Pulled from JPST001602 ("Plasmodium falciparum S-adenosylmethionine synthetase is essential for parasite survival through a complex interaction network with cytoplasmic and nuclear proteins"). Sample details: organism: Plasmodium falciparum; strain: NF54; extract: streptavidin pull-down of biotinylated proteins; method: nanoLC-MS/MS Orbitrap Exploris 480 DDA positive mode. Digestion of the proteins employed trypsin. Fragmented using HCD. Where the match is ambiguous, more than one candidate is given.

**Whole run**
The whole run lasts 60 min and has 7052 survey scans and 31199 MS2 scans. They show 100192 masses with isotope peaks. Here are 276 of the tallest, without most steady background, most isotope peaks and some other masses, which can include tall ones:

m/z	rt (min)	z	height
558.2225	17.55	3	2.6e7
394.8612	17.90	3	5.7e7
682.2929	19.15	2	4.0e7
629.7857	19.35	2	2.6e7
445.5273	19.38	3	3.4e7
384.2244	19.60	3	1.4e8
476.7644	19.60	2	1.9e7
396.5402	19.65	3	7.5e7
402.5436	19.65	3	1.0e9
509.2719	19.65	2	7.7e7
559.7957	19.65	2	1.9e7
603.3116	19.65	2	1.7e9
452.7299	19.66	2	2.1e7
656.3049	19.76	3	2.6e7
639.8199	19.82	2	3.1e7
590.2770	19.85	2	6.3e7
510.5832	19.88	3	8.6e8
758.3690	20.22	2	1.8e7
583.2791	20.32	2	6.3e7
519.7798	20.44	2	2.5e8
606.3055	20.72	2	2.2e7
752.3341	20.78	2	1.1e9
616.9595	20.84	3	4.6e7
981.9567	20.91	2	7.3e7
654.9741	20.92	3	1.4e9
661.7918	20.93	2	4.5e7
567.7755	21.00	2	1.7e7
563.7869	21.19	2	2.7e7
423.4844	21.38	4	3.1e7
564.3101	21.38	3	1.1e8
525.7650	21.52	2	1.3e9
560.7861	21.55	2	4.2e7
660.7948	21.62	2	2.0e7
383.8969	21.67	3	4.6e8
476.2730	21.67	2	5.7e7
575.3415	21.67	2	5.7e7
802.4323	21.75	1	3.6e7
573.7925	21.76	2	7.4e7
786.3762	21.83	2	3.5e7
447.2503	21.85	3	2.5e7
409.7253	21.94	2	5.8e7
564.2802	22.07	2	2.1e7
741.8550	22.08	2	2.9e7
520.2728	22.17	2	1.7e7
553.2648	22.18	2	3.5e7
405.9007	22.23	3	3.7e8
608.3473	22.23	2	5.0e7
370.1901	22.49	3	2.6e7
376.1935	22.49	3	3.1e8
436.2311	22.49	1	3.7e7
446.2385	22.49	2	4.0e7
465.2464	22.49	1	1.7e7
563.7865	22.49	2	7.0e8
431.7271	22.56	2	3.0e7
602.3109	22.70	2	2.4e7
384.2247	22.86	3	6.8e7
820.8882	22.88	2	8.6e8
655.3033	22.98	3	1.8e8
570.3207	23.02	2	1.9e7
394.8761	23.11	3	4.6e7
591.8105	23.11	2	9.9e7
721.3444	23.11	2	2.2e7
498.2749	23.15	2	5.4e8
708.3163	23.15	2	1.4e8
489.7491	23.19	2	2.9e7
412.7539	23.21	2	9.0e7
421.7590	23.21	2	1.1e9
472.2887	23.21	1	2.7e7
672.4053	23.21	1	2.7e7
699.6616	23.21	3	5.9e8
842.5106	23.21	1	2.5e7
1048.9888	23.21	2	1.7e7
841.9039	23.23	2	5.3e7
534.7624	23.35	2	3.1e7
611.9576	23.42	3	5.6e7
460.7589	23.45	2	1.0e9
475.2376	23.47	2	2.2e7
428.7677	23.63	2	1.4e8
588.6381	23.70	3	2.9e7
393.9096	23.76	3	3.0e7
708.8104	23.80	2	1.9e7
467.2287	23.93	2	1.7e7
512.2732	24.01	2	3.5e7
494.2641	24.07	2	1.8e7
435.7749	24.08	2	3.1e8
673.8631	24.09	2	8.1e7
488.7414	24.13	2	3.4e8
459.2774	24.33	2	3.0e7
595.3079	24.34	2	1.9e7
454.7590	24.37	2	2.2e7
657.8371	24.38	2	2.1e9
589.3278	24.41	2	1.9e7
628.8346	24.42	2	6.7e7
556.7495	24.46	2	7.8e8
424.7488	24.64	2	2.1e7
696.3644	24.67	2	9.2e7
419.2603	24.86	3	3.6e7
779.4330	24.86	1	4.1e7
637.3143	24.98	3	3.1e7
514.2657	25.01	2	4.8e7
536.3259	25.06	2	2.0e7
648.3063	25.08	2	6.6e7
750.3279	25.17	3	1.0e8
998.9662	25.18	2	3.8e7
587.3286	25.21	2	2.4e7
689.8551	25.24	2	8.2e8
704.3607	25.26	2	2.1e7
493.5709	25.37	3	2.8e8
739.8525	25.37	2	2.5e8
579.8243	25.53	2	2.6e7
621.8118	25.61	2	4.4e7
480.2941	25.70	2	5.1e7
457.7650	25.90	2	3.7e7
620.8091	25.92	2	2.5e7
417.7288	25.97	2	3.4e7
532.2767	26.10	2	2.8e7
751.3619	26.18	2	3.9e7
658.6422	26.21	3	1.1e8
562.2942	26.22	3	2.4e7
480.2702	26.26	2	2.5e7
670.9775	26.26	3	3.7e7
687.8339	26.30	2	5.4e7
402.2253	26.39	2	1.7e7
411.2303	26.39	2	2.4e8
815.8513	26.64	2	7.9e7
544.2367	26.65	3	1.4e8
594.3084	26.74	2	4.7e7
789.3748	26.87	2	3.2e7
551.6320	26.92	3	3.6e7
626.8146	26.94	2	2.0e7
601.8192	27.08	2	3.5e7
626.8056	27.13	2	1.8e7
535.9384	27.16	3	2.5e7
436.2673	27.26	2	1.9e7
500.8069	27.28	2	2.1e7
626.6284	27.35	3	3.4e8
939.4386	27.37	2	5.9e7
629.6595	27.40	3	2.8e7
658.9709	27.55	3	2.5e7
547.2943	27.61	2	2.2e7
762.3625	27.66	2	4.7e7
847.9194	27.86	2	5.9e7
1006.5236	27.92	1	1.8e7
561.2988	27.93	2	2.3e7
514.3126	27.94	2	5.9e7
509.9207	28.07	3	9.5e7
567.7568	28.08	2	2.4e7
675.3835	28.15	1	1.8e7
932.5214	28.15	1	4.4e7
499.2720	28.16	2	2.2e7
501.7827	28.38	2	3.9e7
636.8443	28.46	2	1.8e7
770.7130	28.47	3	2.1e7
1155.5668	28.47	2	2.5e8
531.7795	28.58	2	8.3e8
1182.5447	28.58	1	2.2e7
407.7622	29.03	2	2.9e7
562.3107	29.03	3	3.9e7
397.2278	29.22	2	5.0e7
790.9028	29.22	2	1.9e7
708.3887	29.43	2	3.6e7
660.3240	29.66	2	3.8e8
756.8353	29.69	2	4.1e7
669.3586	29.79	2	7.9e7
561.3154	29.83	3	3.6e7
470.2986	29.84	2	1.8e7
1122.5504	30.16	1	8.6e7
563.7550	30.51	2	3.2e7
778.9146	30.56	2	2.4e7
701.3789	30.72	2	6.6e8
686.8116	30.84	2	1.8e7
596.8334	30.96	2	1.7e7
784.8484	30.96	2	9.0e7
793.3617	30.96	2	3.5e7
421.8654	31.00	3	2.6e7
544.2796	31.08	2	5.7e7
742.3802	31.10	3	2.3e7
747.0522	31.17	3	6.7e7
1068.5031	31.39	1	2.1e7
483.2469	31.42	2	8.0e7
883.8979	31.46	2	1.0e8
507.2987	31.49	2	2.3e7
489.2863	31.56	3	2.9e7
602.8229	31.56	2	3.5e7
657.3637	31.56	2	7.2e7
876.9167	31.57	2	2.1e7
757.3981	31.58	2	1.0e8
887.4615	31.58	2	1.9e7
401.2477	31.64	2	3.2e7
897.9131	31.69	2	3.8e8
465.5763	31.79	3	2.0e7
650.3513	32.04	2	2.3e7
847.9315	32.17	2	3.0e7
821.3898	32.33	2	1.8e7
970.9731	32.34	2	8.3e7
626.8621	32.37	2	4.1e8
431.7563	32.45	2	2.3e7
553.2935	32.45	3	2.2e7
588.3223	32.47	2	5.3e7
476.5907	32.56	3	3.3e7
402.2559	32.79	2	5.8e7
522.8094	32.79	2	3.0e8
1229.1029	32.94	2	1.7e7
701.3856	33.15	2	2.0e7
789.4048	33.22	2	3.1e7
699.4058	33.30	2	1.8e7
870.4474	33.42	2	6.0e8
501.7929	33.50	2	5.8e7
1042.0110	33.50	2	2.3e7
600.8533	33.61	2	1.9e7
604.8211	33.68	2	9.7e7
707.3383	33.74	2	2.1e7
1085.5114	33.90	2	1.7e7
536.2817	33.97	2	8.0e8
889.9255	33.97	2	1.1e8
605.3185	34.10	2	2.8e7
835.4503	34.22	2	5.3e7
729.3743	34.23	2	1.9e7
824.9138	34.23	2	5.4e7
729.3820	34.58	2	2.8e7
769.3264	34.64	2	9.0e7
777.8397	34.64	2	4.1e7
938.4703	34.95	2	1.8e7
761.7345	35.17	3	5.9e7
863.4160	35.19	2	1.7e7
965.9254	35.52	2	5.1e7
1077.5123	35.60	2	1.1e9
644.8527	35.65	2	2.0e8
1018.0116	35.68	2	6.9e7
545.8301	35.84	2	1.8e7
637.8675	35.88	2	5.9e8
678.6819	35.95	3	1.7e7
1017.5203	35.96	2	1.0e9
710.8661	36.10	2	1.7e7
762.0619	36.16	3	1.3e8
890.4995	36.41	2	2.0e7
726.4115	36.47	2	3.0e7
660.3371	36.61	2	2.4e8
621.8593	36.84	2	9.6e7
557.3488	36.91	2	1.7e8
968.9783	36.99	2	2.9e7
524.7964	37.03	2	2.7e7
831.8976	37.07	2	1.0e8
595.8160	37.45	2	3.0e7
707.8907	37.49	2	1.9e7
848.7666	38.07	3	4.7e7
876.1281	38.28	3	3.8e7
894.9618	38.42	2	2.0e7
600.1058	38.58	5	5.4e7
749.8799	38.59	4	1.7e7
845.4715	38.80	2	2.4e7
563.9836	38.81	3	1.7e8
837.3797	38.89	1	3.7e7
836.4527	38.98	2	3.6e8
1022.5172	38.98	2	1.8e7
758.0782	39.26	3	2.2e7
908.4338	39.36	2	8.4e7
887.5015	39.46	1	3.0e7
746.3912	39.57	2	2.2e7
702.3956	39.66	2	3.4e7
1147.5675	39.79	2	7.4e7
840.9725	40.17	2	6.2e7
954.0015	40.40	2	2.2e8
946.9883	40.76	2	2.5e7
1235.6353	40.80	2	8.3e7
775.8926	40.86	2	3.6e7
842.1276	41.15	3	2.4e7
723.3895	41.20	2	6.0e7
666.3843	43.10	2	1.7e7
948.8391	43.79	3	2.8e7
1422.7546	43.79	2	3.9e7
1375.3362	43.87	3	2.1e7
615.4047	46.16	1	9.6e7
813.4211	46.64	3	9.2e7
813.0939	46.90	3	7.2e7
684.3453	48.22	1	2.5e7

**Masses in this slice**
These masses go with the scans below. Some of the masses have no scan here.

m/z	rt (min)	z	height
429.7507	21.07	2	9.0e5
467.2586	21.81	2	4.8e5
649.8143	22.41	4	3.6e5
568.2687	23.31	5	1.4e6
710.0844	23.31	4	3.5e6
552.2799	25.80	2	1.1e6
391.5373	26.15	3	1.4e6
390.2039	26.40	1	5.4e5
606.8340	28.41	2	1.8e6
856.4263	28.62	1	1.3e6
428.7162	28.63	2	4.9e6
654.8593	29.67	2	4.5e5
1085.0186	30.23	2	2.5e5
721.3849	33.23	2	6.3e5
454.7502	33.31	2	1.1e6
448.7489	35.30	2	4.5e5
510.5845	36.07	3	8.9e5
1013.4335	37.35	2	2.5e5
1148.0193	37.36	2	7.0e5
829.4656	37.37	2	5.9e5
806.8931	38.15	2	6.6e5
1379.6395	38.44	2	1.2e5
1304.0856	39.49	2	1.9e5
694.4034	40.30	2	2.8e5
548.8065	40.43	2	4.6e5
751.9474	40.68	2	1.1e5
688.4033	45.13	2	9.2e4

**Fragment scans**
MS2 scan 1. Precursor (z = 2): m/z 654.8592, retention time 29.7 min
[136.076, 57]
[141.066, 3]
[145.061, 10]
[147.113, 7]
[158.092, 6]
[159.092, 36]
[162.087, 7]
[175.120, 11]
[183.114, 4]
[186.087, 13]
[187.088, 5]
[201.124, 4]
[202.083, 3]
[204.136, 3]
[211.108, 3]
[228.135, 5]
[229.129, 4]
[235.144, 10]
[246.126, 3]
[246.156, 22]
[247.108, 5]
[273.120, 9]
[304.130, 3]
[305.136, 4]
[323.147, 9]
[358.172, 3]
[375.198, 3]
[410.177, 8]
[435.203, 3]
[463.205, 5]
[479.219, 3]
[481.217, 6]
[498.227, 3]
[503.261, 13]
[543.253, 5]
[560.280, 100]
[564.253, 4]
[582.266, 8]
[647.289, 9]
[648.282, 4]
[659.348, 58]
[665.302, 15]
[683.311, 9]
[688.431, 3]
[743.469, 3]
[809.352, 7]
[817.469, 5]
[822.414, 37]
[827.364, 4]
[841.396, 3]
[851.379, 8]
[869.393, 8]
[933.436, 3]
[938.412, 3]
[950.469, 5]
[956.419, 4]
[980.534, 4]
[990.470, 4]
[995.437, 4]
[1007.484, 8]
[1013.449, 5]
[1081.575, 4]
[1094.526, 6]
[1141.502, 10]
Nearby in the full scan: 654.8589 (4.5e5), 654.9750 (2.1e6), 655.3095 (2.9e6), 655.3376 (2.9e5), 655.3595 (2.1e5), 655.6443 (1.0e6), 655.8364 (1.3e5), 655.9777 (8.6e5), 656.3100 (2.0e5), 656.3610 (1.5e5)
What each peak is:
- 136.076: immonium Y
- 147.113: y1
- 211.108: b2-NH3
- 228.135: b2
- 688.431: y6
- 817.469: y7
- 933.436: b8-NH3
- 980.534: y8
- 1081.575: y9
Suggested sequence: LNTYESIELVK
Conf.: 0.50
Other candidates: something unlisted (0.50)

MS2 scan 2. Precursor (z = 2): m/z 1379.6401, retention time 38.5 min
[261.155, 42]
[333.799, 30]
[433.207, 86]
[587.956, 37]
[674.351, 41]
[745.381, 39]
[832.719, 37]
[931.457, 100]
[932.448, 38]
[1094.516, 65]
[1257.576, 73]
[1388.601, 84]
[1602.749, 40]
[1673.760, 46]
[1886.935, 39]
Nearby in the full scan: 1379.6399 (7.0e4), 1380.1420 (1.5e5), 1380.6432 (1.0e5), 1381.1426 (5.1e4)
What each peak is:
- 261.155: y2
- 433.207: y4
- 674.351: y6
- 745.381: y7
- 931.457: y9
- 1094.516: y10
- 1257.576: y11
- 1388.601: y12
Suggested sequence: NAGDSVTLNDVANVMYYGEAQIGDNK
Conf.: 0.90

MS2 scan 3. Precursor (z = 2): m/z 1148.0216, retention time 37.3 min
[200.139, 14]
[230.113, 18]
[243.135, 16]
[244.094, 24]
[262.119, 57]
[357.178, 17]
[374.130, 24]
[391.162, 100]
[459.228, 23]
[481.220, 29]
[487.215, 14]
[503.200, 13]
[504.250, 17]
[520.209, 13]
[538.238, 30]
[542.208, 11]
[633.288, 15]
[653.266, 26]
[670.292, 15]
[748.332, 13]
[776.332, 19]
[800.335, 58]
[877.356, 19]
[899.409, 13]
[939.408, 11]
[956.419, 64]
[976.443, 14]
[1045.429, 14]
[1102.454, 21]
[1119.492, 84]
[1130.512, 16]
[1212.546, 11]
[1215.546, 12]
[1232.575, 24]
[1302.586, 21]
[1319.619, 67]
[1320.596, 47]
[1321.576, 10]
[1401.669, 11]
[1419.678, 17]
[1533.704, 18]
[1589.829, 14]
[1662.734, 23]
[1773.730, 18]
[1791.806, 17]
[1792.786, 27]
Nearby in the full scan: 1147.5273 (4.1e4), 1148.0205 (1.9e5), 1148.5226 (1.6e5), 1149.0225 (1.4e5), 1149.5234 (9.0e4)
What each peak is:
- 230.113: y2
- 243.135: internal EI
- 244.094: internal NE
- 262.119: b2
- 357.178: internal NEI
- 374.130: b3-NH3
- 391.162: b3
- 481.220: y5
- 487.215: b4-NH3
- 504.250: b4
- 538.238: y6
- 633.288: b5
- 653.266: y7
- 800.335: y8
- 877.356: b7
- 899.409: y9
- 939.408: y10-NH3
- 956.419: y10
- 976.443: b8
- 1045.429: b9-H2O
- 1102.454: y11-NH3
- 1119.492: y11
- 1215.546: y12-NH3
- 1232.575: y12
- 1302.586: y13-NH3
- 1319.619: y13
- 1321.576: b11-H2O
- 1401.669: y14-NH3
- 1533.704: y15
- 1662.734: y16
- 1791.806: y17
Suggested sequence: FNEIEEDVSIYGVFDGHGGPN
Conf.: 0.99

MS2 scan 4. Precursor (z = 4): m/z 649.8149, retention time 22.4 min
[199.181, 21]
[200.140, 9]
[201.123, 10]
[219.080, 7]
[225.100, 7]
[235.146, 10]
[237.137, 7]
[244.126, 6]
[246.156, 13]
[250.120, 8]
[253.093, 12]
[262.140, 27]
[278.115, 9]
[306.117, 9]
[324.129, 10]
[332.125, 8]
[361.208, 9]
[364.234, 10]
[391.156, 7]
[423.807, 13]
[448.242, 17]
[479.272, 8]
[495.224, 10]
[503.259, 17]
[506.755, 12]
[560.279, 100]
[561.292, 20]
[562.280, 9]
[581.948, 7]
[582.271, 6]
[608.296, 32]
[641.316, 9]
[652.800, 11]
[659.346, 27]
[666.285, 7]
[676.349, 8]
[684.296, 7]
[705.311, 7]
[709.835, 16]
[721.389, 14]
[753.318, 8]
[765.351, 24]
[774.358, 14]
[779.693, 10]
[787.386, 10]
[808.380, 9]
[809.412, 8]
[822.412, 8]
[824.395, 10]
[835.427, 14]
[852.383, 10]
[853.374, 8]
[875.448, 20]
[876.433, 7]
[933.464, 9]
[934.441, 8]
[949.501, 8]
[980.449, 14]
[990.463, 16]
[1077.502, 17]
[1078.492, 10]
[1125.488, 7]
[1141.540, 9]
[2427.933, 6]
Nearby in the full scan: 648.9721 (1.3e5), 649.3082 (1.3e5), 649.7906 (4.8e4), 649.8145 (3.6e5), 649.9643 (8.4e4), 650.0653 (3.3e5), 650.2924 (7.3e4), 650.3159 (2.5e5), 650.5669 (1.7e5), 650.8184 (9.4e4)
What each peak is:
- 199.181: a2
- 244.126: y2-H2O
- 262.140: y2
- 361.208: y3
- 364.234: b3
- 448.242: y4
- 506.755: y9++
- 562.280: y10-H2O++
- 608.296: b5
- 652.800: y11++
- 676.349: y6
- 709.835: y12++
- 721.389: b6
- 765.351: y13-NH3++
- 787.386: y7-NH3
- 824.395: y14++
- 835.427: b7
- 852.383: b14-H2O++
- 875.448: y8
- 1141.540: y10
Suggested sequence: IIHDELNNTQNYEHAQDISVDK
Conf.: 0.99

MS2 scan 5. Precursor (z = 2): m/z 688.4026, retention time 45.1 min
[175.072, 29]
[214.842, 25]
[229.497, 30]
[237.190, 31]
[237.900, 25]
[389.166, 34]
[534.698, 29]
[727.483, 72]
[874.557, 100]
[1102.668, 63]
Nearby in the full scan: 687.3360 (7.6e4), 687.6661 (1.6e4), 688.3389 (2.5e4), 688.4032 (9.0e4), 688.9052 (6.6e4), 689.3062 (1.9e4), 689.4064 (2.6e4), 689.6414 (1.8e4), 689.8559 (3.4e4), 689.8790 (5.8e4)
What each peak is:
- 175.072: b2
- 389.166: b4
- 727.483: y6
- 874.557: y7
- 1102.668: y9
Suggested sequence: SSVDLFLLNVIR
Conf.: 0.90

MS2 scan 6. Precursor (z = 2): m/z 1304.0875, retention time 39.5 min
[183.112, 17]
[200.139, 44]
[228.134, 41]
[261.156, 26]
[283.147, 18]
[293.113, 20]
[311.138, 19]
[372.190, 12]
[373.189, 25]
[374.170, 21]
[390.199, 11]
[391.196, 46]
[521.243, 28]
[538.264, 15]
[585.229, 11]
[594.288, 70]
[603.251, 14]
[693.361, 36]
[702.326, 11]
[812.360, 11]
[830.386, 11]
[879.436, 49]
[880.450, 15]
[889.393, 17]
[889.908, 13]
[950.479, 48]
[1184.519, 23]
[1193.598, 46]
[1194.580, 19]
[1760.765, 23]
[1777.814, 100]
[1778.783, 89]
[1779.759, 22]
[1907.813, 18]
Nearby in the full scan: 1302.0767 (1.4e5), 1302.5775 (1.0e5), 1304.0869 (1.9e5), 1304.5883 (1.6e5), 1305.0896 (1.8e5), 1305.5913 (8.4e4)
What each peak is:
- 200.139: a2
- 228.134: b2
- 261.156: y2
- 293.113: internal YE
- 311.138: internal YF
- 372.190: y3-H2O
- 373.189: b3-H2O
- 374.170: b3-NH3
- 390.199: y3
- 391.196: b3
- 521.243: b4-NH3
- 538.264: b4
- 585.229: internal PGSNND
- 594.288: y5
- 693.361: y6
- 812.360: y14++
- 830.386: b6
- 879.436: y7
- 889.393: y16++
- 950.479: y8
- 1193.598: y10
- 1760.765: y16-NH3
- 1777.814: y16
Suggested sequence: QVYFYEPGSNNDGWAWVGFENK
Conf.: 0.99

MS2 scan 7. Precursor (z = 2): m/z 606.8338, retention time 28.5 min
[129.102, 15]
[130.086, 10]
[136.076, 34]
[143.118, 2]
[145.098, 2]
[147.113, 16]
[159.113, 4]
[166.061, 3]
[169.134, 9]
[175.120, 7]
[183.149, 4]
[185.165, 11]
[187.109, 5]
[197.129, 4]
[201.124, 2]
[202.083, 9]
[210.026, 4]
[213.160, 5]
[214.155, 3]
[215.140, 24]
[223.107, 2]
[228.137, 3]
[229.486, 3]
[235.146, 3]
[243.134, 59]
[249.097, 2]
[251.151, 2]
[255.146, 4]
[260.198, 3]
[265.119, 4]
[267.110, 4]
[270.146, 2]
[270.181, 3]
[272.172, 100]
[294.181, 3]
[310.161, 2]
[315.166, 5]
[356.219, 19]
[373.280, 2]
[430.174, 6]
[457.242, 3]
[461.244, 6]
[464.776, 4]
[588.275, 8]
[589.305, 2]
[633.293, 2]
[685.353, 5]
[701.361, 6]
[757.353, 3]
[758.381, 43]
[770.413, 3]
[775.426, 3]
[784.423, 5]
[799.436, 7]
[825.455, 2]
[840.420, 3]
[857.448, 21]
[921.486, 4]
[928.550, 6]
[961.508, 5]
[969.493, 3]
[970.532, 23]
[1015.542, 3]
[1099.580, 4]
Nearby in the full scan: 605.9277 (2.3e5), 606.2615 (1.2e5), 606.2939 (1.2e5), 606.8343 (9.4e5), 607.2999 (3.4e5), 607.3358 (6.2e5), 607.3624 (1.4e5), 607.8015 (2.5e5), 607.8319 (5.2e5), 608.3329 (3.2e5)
What each peak is:
- 175.120: y1
- 185.165: internal LV-CO
- 202.083: internal NS
- 213.160: internal LV
- 215.140: a2
- 228.137: internal IN
- 243.134: b2
- 255.146: y2-NH3
- 270.181: internal LVG
- 272.172: y2
- 315.166: internal INS
- 356.219: b3
- 588.275: y5
- 701.361: y6
- 758.381: y7
- 840.420: y8-NH3
- 857.448: y8
- 970.532: y9
- 1099.580: y10
Suggested sequence: IELVGINSDPR
Conf.: 0.99

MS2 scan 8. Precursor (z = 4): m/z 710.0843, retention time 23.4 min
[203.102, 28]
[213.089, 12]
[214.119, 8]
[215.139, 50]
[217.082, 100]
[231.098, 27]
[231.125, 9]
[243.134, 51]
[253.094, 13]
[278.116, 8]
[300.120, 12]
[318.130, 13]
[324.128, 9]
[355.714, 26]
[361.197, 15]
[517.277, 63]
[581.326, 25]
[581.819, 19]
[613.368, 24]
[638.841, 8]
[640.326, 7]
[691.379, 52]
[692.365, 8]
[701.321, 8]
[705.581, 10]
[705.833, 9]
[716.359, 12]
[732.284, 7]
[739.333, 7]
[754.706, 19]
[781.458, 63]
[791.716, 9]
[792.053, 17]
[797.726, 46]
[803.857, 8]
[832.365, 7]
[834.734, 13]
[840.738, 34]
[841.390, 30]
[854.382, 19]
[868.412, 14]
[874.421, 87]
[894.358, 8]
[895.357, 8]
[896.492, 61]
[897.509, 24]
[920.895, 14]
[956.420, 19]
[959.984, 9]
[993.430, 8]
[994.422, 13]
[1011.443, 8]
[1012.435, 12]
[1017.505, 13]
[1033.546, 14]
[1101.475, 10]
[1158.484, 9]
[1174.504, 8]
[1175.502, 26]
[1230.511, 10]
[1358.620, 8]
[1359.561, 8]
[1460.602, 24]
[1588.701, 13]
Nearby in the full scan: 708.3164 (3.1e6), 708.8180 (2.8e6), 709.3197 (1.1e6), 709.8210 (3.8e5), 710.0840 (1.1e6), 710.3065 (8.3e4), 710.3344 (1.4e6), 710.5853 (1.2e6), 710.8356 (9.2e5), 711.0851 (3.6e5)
What each peak is:
- 203.102: internal ET-CO
- 213.089: internal ET-H2O
- 215.139: internal LE-CO
- 217.082: b2
- 231.098: internal ET
- 243.134: internal LE
- 253.094: internal HD
- 300.120: b3-H2O
- 318.130: b3
- 355.714: y6++
- 517.277: y9++
- 581.326: y10++
- 613.368: y5
- 638.841: y11++
- 640.326: y16+++
- 705.581: parent-H2O++++
- 705.833: parent-NH3++++
- 716.359: y18+++
- 754.706: y19+++
- 781.458: y7
- 797.726: y20+++
- 840.738: y21+++
- 874.421: y22+++
- 896.492: y8
- 959.984: y16++
- 1017.505: y17++
- 1033.546: y9
Suggested sequence: SETEEDLDLERDEDKHDAPPVIER
Conf.: 0.99

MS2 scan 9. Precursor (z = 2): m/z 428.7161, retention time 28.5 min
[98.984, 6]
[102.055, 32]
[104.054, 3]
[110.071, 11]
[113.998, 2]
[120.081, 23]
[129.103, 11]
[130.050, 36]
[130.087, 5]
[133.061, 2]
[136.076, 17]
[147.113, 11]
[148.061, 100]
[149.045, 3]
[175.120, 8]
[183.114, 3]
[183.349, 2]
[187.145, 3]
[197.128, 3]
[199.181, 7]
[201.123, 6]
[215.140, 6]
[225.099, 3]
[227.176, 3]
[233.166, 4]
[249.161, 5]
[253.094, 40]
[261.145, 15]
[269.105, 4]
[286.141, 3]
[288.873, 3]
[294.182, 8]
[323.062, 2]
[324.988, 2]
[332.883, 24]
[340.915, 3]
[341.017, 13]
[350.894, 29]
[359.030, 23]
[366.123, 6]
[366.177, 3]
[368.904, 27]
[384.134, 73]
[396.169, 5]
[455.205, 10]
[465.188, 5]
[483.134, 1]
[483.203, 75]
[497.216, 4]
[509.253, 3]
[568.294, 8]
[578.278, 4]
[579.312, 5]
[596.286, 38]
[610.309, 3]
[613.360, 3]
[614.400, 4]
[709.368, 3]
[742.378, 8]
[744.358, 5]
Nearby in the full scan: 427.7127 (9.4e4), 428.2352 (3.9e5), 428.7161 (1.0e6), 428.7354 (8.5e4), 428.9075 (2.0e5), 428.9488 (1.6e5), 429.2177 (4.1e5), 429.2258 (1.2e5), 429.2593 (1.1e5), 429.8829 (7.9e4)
What each peak is:
- 102.055: immonium E
- 104.054: immonium M
- 110.071: immonium H
- 130.050: y1-H2O
- 148.061: y1
- 199.181: internal LL-CO
- 225.099: a2
- 227.176: internal LL
- 253.094: b2
- 261.145: y2
- 269.105: internal HM
- 366.123: b3-H2O
- 384.134: b3
- 455.205: a4
- 465.188: b4-H2O
- 483.203: b4
- 568.294: a5
- 578.278: b5-H2O
- 596.286: b5
- 709.368: b6
Suggested sequence: DHMVLLE
Conf.: 0.95

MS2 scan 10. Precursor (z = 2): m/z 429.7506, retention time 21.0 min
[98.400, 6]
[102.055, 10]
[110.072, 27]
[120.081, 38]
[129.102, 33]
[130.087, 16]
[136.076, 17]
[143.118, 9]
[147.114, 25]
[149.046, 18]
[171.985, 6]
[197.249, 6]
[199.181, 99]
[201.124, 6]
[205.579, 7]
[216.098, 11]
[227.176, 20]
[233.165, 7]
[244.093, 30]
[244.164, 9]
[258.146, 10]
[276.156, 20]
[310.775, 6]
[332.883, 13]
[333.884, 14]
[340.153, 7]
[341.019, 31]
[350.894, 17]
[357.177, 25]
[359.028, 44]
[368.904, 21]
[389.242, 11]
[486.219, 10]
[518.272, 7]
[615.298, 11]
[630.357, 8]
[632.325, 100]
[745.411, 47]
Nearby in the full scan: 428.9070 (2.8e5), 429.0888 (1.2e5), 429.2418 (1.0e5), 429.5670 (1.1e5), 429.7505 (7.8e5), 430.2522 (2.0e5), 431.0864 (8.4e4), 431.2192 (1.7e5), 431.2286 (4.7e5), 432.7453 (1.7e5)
What each peak is: no ion series assigned
Suggested sequence: no confident match

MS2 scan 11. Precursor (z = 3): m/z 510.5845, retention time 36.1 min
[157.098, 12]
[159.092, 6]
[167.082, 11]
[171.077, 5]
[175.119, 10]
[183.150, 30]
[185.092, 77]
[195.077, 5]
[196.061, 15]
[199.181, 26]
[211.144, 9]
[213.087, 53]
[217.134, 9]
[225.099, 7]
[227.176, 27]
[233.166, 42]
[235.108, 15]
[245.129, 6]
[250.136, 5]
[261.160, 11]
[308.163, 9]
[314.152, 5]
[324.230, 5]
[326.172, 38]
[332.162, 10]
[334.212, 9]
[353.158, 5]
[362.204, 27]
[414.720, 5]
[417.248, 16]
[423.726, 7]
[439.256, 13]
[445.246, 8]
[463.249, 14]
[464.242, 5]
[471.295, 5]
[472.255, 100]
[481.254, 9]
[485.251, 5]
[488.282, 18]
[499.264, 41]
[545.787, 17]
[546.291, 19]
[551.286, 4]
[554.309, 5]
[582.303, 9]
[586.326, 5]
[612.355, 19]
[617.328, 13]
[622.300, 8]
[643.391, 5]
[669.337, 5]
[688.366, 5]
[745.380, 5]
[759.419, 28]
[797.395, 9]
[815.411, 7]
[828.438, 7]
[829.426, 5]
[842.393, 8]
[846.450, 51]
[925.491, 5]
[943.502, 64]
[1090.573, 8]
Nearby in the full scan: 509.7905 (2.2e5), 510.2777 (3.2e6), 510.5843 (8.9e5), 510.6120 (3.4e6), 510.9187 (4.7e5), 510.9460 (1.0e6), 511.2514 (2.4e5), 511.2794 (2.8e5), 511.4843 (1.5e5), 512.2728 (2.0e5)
What each peak is: no ion series assigned
Suggested sequence: unknown
A peptide near this m/z would explain some peaks: DPILFPSFIHSQK, charge 3, m/z 510.28; its peaks: b2 213.087, b3 326.172, y3 362.204, b4 439.256, y4 499.264, b5 586.326, y6 759.419, y7 846.450, y8 943.502, y9 1090.573

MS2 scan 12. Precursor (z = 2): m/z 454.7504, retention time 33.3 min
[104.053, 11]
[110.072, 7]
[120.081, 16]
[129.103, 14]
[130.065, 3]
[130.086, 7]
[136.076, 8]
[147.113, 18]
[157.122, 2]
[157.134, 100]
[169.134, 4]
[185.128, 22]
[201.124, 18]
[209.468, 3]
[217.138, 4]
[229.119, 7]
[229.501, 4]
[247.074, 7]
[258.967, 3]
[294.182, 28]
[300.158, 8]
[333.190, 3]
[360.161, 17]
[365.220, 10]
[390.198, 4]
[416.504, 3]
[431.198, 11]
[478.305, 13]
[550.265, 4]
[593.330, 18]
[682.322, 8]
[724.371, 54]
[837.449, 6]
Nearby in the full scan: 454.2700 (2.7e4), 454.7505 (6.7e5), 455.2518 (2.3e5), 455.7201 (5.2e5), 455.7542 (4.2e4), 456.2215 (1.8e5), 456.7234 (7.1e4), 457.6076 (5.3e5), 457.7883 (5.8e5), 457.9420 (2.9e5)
What each peak is:
- 104.053: immonium M
- 120.081: immonium F
- 129.103: y1-H2O
- 130.086: y1-NH3
- 147.113: y1
- 157.134: a2
- 185.128: b2
- 201.124: internal DL-CO
- 229.119: internal DL
- 247.074: internal MD
- 294.182: y2
- 300.158: internal DLA
- 360.161: internal LMD
- 365.220: y3
- 431.198: b4
- 478.305: y4
- 593.330: y5
- 724.371: y6
- 837.449: y7
Suggested sequence: ALMDLAFK
Conf.: 0.99

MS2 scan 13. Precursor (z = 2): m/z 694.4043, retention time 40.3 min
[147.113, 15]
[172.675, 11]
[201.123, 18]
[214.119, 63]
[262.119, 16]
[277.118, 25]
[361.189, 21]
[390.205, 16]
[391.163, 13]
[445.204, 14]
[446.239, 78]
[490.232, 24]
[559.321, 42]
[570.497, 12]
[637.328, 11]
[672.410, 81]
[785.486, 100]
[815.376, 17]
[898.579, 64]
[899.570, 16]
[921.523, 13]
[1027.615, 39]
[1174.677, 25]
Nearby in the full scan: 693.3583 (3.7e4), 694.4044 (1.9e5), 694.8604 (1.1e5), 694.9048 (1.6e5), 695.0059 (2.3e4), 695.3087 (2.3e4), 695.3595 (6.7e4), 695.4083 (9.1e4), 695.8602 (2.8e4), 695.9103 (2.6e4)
What each peak is:
- 214.119: b2
- 262.119: internal NF
- 277.118: internal FE
- 361.189: b3
- 390.205: internal FEI
- 391.163: internal NFE
- 446.239: y4
- 490.232: b4
- 559.321: y5
- 672.410: y6
- 785.486: y7
- 898.579: y8
- 1027.615: y9
- 1174.677: y10
Suggested sequence: VNFEIILIPSSR
Conf.: 0.99

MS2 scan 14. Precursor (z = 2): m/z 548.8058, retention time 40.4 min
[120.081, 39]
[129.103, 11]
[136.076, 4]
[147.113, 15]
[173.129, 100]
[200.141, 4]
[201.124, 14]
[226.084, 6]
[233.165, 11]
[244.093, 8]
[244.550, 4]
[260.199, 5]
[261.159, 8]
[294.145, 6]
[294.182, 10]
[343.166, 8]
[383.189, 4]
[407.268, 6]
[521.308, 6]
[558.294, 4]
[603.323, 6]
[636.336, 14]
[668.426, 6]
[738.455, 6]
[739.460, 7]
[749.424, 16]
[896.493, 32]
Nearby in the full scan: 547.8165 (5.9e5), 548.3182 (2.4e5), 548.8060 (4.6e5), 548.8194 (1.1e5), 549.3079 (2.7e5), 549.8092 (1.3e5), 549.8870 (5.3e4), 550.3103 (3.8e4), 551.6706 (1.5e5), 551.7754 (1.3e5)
What each peak is:
- 120.081: immonium F
- 129.103: y1-H2O
- 147.113: y1
- 173.129: a2
- 201.124: b2
- 261.159: y4++
- 294.182: y2
- 407.268: y3
- 521.308: y4
- 558.294: b5-H2O
- 636.336: y5
- 749.424: y6
- 896.493: y7
Suggested sequence: SIFLDNLFK
Conf.: 0.99

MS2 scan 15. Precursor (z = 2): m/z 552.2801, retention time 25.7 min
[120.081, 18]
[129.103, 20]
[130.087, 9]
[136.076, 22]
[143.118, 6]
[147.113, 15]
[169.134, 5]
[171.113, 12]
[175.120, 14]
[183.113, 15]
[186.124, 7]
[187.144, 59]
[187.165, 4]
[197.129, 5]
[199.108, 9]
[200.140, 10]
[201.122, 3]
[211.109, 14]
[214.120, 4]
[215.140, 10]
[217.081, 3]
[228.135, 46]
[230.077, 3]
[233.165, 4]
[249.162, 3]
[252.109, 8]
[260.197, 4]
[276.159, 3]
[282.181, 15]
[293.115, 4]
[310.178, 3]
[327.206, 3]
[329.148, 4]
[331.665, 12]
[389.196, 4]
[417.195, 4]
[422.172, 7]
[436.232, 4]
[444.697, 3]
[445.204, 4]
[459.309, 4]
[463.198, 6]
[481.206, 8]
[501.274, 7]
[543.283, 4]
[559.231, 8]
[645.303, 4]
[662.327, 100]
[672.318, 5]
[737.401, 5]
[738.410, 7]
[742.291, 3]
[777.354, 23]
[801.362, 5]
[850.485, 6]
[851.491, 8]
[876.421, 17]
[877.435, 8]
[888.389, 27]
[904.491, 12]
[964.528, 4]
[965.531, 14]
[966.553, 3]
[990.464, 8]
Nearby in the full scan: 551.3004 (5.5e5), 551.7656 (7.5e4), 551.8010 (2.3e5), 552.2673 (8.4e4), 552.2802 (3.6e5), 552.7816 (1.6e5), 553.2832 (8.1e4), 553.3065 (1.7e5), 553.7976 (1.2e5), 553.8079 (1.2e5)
What each peak is: no ion series assigned
Suggested sequence: unidentified

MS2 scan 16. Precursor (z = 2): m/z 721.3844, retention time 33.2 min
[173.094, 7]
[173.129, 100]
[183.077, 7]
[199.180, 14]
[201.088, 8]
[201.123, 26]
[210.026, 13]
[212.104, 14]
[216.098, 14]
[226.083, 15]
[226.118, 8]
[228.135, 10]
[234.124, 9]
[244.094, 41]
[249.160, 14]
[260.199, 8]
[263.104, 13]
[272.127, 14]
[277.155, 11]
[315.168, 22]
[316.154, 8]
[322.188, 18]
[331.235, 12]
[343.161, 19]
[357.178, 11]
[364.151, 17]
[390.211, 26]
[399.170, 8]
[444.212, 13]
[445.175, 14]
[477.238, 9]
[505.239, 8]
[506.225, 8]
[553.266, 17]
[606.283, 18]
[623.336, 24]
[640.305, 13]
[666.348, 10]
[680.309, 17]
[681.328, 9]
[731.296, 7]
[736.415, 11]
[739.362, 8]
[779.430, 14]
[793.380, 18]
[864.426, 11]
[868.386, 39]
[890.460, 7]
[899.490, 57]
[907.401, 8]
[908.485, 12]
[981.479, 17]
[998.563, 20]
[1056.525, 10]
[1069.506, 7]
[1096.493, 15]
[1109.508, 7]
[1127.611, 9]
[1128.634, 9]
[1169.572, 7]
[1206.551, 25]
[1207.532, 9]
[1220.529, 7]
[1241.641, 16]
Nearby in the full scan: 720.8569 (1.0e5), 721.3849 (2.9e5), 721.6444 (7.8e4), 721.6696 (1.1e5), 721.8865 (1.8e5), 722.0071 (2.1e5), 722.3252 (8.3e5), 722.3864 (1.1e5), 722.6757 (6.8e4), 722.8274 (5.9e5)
What each peak is:
- 173.129: a2
- 201.123: b2
- 260.199: y2
- 315.168: b3
- 331.235: y3
- 343.161: internal NEV
- 357.178: internal INE
- 364.151: internal YEA
- 444.212: b4
- 477.238: internal IYEA
- 506.225: internal NEVY
- 623.336: y5
- 736.415: y6
- 899.490: y7
- 998.563: y8
- 1127.611: y9
- 1241.641: y10
Suggested sequence: SINEVYIYEAIK
Conf.: 0.99

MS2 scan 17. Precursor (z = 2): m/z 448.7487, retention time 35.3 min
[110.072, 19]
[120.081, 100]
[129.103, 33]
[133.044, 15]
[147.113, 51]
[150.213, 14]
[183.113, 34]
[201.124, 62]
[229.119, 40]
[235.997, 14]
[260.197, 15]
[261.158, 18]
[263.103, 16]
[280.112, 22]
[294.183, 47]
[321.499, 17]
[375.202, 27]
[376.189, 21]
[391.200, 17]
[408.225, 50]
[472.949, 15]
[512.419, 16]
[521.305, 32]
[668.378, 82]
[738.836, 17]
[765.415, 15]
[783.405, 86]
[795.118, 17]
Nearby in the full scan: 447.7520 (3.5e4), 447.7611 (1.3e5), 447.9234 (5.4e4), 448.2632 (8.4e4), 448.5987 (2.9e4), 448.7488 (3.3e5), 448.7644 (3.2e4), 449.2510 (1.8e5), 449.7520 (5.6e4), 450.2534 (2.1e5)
What each peak is:
- 120.081: immonium F
- 129.103: y1-H2O
- 147.113: y1
- 201.124: a2
- 229.119: b2
- 261.158: y4++
- 263.103: internal DF
- 294.183: y2
- 375.202: internal FLN
- 376.189: b3
- 391.200: y3-NH3
- 408.225: y3
- 521.305: y4
- 668.378: y5
- 783.405: y6
Suggested sequence: LDFLNFK
Conf.: 0.99

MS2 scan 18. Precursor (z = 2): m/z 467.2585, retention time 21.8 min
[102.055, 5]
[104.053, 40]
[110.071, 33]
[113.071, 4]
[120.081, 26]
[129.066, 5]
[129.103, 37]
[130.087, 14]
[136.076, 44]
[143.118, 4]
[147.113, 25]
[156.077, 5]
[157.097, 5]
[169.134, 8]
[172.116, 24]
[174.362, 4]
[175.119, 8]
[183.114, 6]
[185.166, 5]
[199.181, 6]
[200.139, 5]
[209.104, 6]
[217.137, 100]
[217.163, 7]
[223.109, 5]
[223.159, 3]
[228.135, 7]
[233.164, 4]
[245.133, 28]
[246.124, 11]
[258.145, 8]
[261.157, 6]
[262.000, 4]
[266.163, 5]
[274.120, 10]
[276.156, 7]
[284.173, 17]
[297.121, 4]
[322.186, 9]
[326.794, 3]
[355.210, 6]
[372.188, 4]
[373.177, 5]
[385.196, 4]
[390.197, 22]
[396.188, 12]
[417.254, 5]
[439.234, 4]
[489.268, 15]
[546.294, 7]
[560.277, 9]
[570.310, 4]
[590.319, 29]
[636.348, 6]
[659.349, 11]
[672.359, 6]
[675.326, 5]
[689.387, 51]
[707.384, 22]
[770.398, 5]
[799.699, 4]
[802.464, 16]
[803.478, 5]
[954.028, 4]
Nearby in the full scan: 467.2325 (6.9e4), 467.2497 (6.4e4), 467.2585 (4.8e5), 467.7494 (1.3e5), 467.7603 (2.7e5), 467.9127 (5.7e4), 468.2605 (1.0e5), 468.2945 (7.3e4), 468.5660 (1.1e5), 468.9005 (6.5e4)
What each peak is:
- 102.055: immonium E
- 104.053: immonium M
- 129.103: y1-H2O
- 130.087: y1-NH3
- 147.113: y1
- 217.137: a2
- 245.133: b2
- 258.145: y2-H2O
- 276.156: y2
- 372.188: y3-H2O
- 373.177: y3-NH3
- 390.197: y3
- 489.268: y4
- 590.319: y5
- 672.359: y6-NH3
- 689.387: y6
- 802.464: y7
Suggested sequence: MLVTVNEK
Conf.: 0.99

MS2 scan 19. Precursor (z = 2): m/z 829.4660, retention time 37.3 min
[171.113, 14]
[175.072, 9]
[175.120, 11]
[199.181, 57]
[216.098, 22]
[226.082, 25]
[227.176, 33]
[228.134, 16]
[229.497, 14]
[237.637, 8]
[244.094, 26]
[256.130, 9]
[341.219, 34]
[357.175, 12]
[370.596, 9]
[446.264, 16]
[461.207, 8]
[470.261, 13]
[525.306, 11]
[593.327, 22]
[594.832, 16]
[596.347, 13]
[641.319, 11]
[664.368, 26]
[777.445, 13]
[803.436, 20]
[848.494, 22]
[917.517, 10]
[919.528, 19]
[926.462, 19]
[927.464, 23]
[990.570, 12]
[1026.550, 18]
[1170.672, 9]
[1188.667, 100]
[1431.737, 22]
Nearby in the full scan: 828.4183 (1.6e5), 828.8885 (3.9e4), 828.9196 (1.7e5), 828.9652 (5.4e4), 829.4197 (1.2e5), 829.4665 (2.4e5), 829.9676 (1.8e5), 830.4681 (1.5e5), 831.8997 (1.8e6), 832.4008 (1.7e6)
What each peak is:
- 171.113: internal GL
- 199.181: a2
- 216.098: internal NE-CO
- 226.082: internal NE-H2O
- 227.176: b2
- 228.134: internal IN
- 244.094: internal NE
- 341.219: b3
- 357.175: internal INE
- 446.264: y4
- 470.261: b4
- 525.306: internal PTAAAL
- 593.327: y5
- 594.832: y12++
- 664.368: y6
- 777.445: y7
- 848.494: y8
- 919.528: y9
- 990.570: y10
- 1170.672: y12-H2O
- 1188.667: y12
- 1431.737: y14
Suggested sequence: IINEPTAAALAFGLEK
Conf.: 0.99

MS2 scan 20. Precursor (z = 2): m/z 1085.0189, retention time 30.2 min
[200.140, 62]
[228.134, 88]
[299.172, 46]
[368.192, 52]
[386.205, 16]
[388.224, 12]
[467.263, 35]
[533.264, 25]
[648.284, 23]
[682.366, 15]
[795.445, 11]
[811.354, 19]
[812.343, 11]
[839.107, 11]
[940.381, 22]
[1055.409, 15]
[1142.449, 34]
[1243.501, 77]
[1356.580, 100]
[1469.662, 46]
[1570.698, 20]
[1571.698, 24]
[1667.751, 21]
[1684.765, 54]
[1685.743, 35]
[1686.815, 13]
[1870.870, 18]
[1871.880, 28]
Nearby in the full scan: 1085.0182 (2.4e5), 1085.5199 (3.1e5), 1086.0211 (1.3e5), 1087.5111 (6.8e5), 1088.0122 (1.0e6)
What each peak is:
- 200.140: a2
- 228.134: b2
- 299.172: b3
- 368.192: b4-H2O
- 386.205: b4
- 467.263: b5-H2O
- 533.264: y4
- 648.284: y5
- 795.445: b8-H2O
- 811.354: y6
- 940.381: y7
- 1055.409: y8
- 1142.449: y9
- 1243.501: y10
- 1356.580: y11
- 1469.662: y12
- 1570.698: y13
- 1571.698: y13 13C
- 1667.751: y14-NH3
- 1684.765: y14
- 1870.870: y16
- 1871.880: y16 13C
Suggested sequence: NLASVNTIITSDEYDQEEK
Conf.: 0.99

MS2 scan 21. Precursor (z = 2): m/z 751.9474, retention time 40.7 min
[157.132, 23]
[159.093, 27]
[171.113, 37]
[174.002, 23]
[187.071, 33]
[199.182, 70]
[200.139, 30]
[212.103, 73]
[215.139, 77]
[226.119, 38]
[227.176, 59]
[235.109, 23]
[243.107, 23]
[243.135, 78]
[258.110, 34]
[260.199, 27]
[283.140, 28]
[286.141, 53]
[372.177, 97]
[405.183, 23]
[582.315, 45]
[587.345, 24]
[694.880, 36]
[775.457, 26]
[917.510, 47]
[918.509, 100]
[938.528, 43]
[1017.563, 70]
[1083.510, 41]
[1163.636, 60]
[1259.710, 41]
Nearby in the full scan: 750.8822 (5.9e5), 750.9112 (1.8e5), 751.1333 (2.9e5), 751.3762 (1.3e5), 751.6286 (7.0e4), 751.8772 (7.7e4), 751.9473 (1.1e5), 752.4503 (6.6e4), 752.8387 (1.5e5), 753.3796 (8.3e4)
What each peak is:
- 199.182: a2
- 227.176: b2
- 260.199: y2
- 582.315: y10++
- 775.457: y7
- 938.528: y8
- 1163.636: y10
- 1259.710: y11-NH3
Suggested sequence: LLLPQYSSLDILK
Conf.: 0.90

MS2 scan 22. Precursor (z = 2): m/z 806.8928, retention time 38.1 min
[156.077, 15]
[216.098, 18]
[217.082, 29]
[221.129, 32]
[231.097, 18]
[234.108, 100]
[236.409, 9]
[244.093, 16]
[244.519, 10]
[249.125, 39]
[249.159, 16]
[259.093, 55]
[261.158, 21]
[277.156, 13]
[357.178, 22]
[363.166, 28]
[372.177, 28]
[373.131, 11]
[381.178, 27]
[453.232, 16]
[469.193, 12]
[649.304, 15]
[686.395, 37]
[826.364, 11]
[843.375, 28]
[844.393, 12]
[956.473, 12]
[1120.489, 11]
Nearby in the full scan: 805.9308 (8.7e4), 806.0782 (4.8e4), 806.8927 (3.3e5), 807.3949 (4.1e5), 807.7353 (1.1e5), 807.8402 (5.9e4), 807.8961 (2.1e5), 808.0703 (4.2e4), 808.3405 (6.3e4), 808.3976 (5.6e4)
What each peak is:
- 216.098: y2-H2O
- 217.082: y2-NH3
- 221.129: internal FT-CO
- 231.097: a2
- 234.108: y2
- 244.093: internal EN
- 249.125: internal FT
- 249.159: internal IY-CO
- 259.093: b2
- 261.158: internal IF
- 277.156: internal IY
- 357.178: internal NEI
- 363.166: y3-H2O
- 372.177: b3
- 381.178: y3
- 453.232: b4-H2O
- 843.375: b7
Suggested sequence: EEIVENEIYIFTN
Conf.: 0.99

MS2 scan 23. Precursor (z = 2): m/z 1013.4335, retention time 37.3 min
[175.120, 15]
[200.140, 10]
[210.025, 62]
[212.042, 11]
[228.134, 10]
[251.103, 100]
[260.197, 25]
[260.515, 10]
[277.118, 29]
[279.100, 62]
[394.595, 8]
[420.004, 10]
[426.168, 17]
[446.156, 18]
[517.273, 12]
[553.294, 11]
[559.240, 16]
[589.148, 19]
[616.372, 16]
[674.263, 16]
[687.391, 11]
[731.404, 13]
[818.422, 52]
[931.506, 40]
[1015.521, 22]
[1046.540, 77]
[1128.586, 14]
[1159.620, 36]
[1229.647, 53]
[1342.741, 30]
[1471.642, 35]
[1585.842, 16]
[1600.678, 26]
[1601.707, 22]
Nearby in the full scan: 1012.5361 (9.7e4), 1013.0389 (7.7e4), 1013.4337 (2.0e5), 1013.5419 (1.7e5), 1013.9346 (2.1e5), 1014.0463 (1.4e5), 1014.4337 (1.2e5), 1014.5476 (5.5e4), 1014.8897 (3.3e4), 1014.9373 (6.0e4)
What each peak is: no ion series assigned
Suggested sequence: no peptide assigned

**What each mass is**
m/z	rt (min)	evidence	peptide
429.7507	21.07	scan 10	unassigned
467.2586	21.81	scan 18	MLVTVNEK
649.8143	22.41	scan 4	IIHDELNNTQNYEHAQDISVDK
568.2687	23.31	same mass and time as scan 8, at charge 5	SETEEDLDLERDEDKHDAPPVIER
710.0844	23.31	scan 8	SETEEDLDLERDEDKHDAPPVIER
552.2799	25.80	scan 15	unassigned
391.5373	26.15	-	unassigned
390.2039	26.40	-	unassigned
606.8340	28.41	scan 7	IELVGINSDPR
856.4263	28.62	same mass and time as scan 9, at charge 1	DHMVLLE
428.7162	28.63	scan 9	DHMVLLE
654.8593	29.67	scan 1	LNTYESIELVK (uncertain)
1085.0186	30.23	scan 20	NLASVNTIITSDEYDQEEK
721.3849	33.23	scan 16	SINEVYIYEAIK
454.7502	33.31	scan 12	ALMDLAFK
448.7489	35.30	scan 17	LDFLNFK
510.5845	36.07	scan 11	unassigned
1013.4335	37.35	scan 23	unassigned
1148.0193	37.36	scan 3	FNEIEEDVSIYGVFDGHGGPN
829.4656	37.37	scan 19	IINEPTAAALAFGLEK
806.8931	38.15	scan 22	EEIVENEIYIFTN
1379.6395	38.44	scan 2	NAGDSVTLNDVANVMYYGEAQIGDNK
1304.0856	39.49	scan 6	QVYFYEPGSNNDGWAWVGFENK
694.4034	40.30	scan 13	VNFEIILIPSSR
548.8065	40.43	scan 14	SIFLDNLFK
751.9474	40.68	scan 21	LLLPQYSSLDILK
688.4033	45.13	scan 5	SSVDLFLLNVIR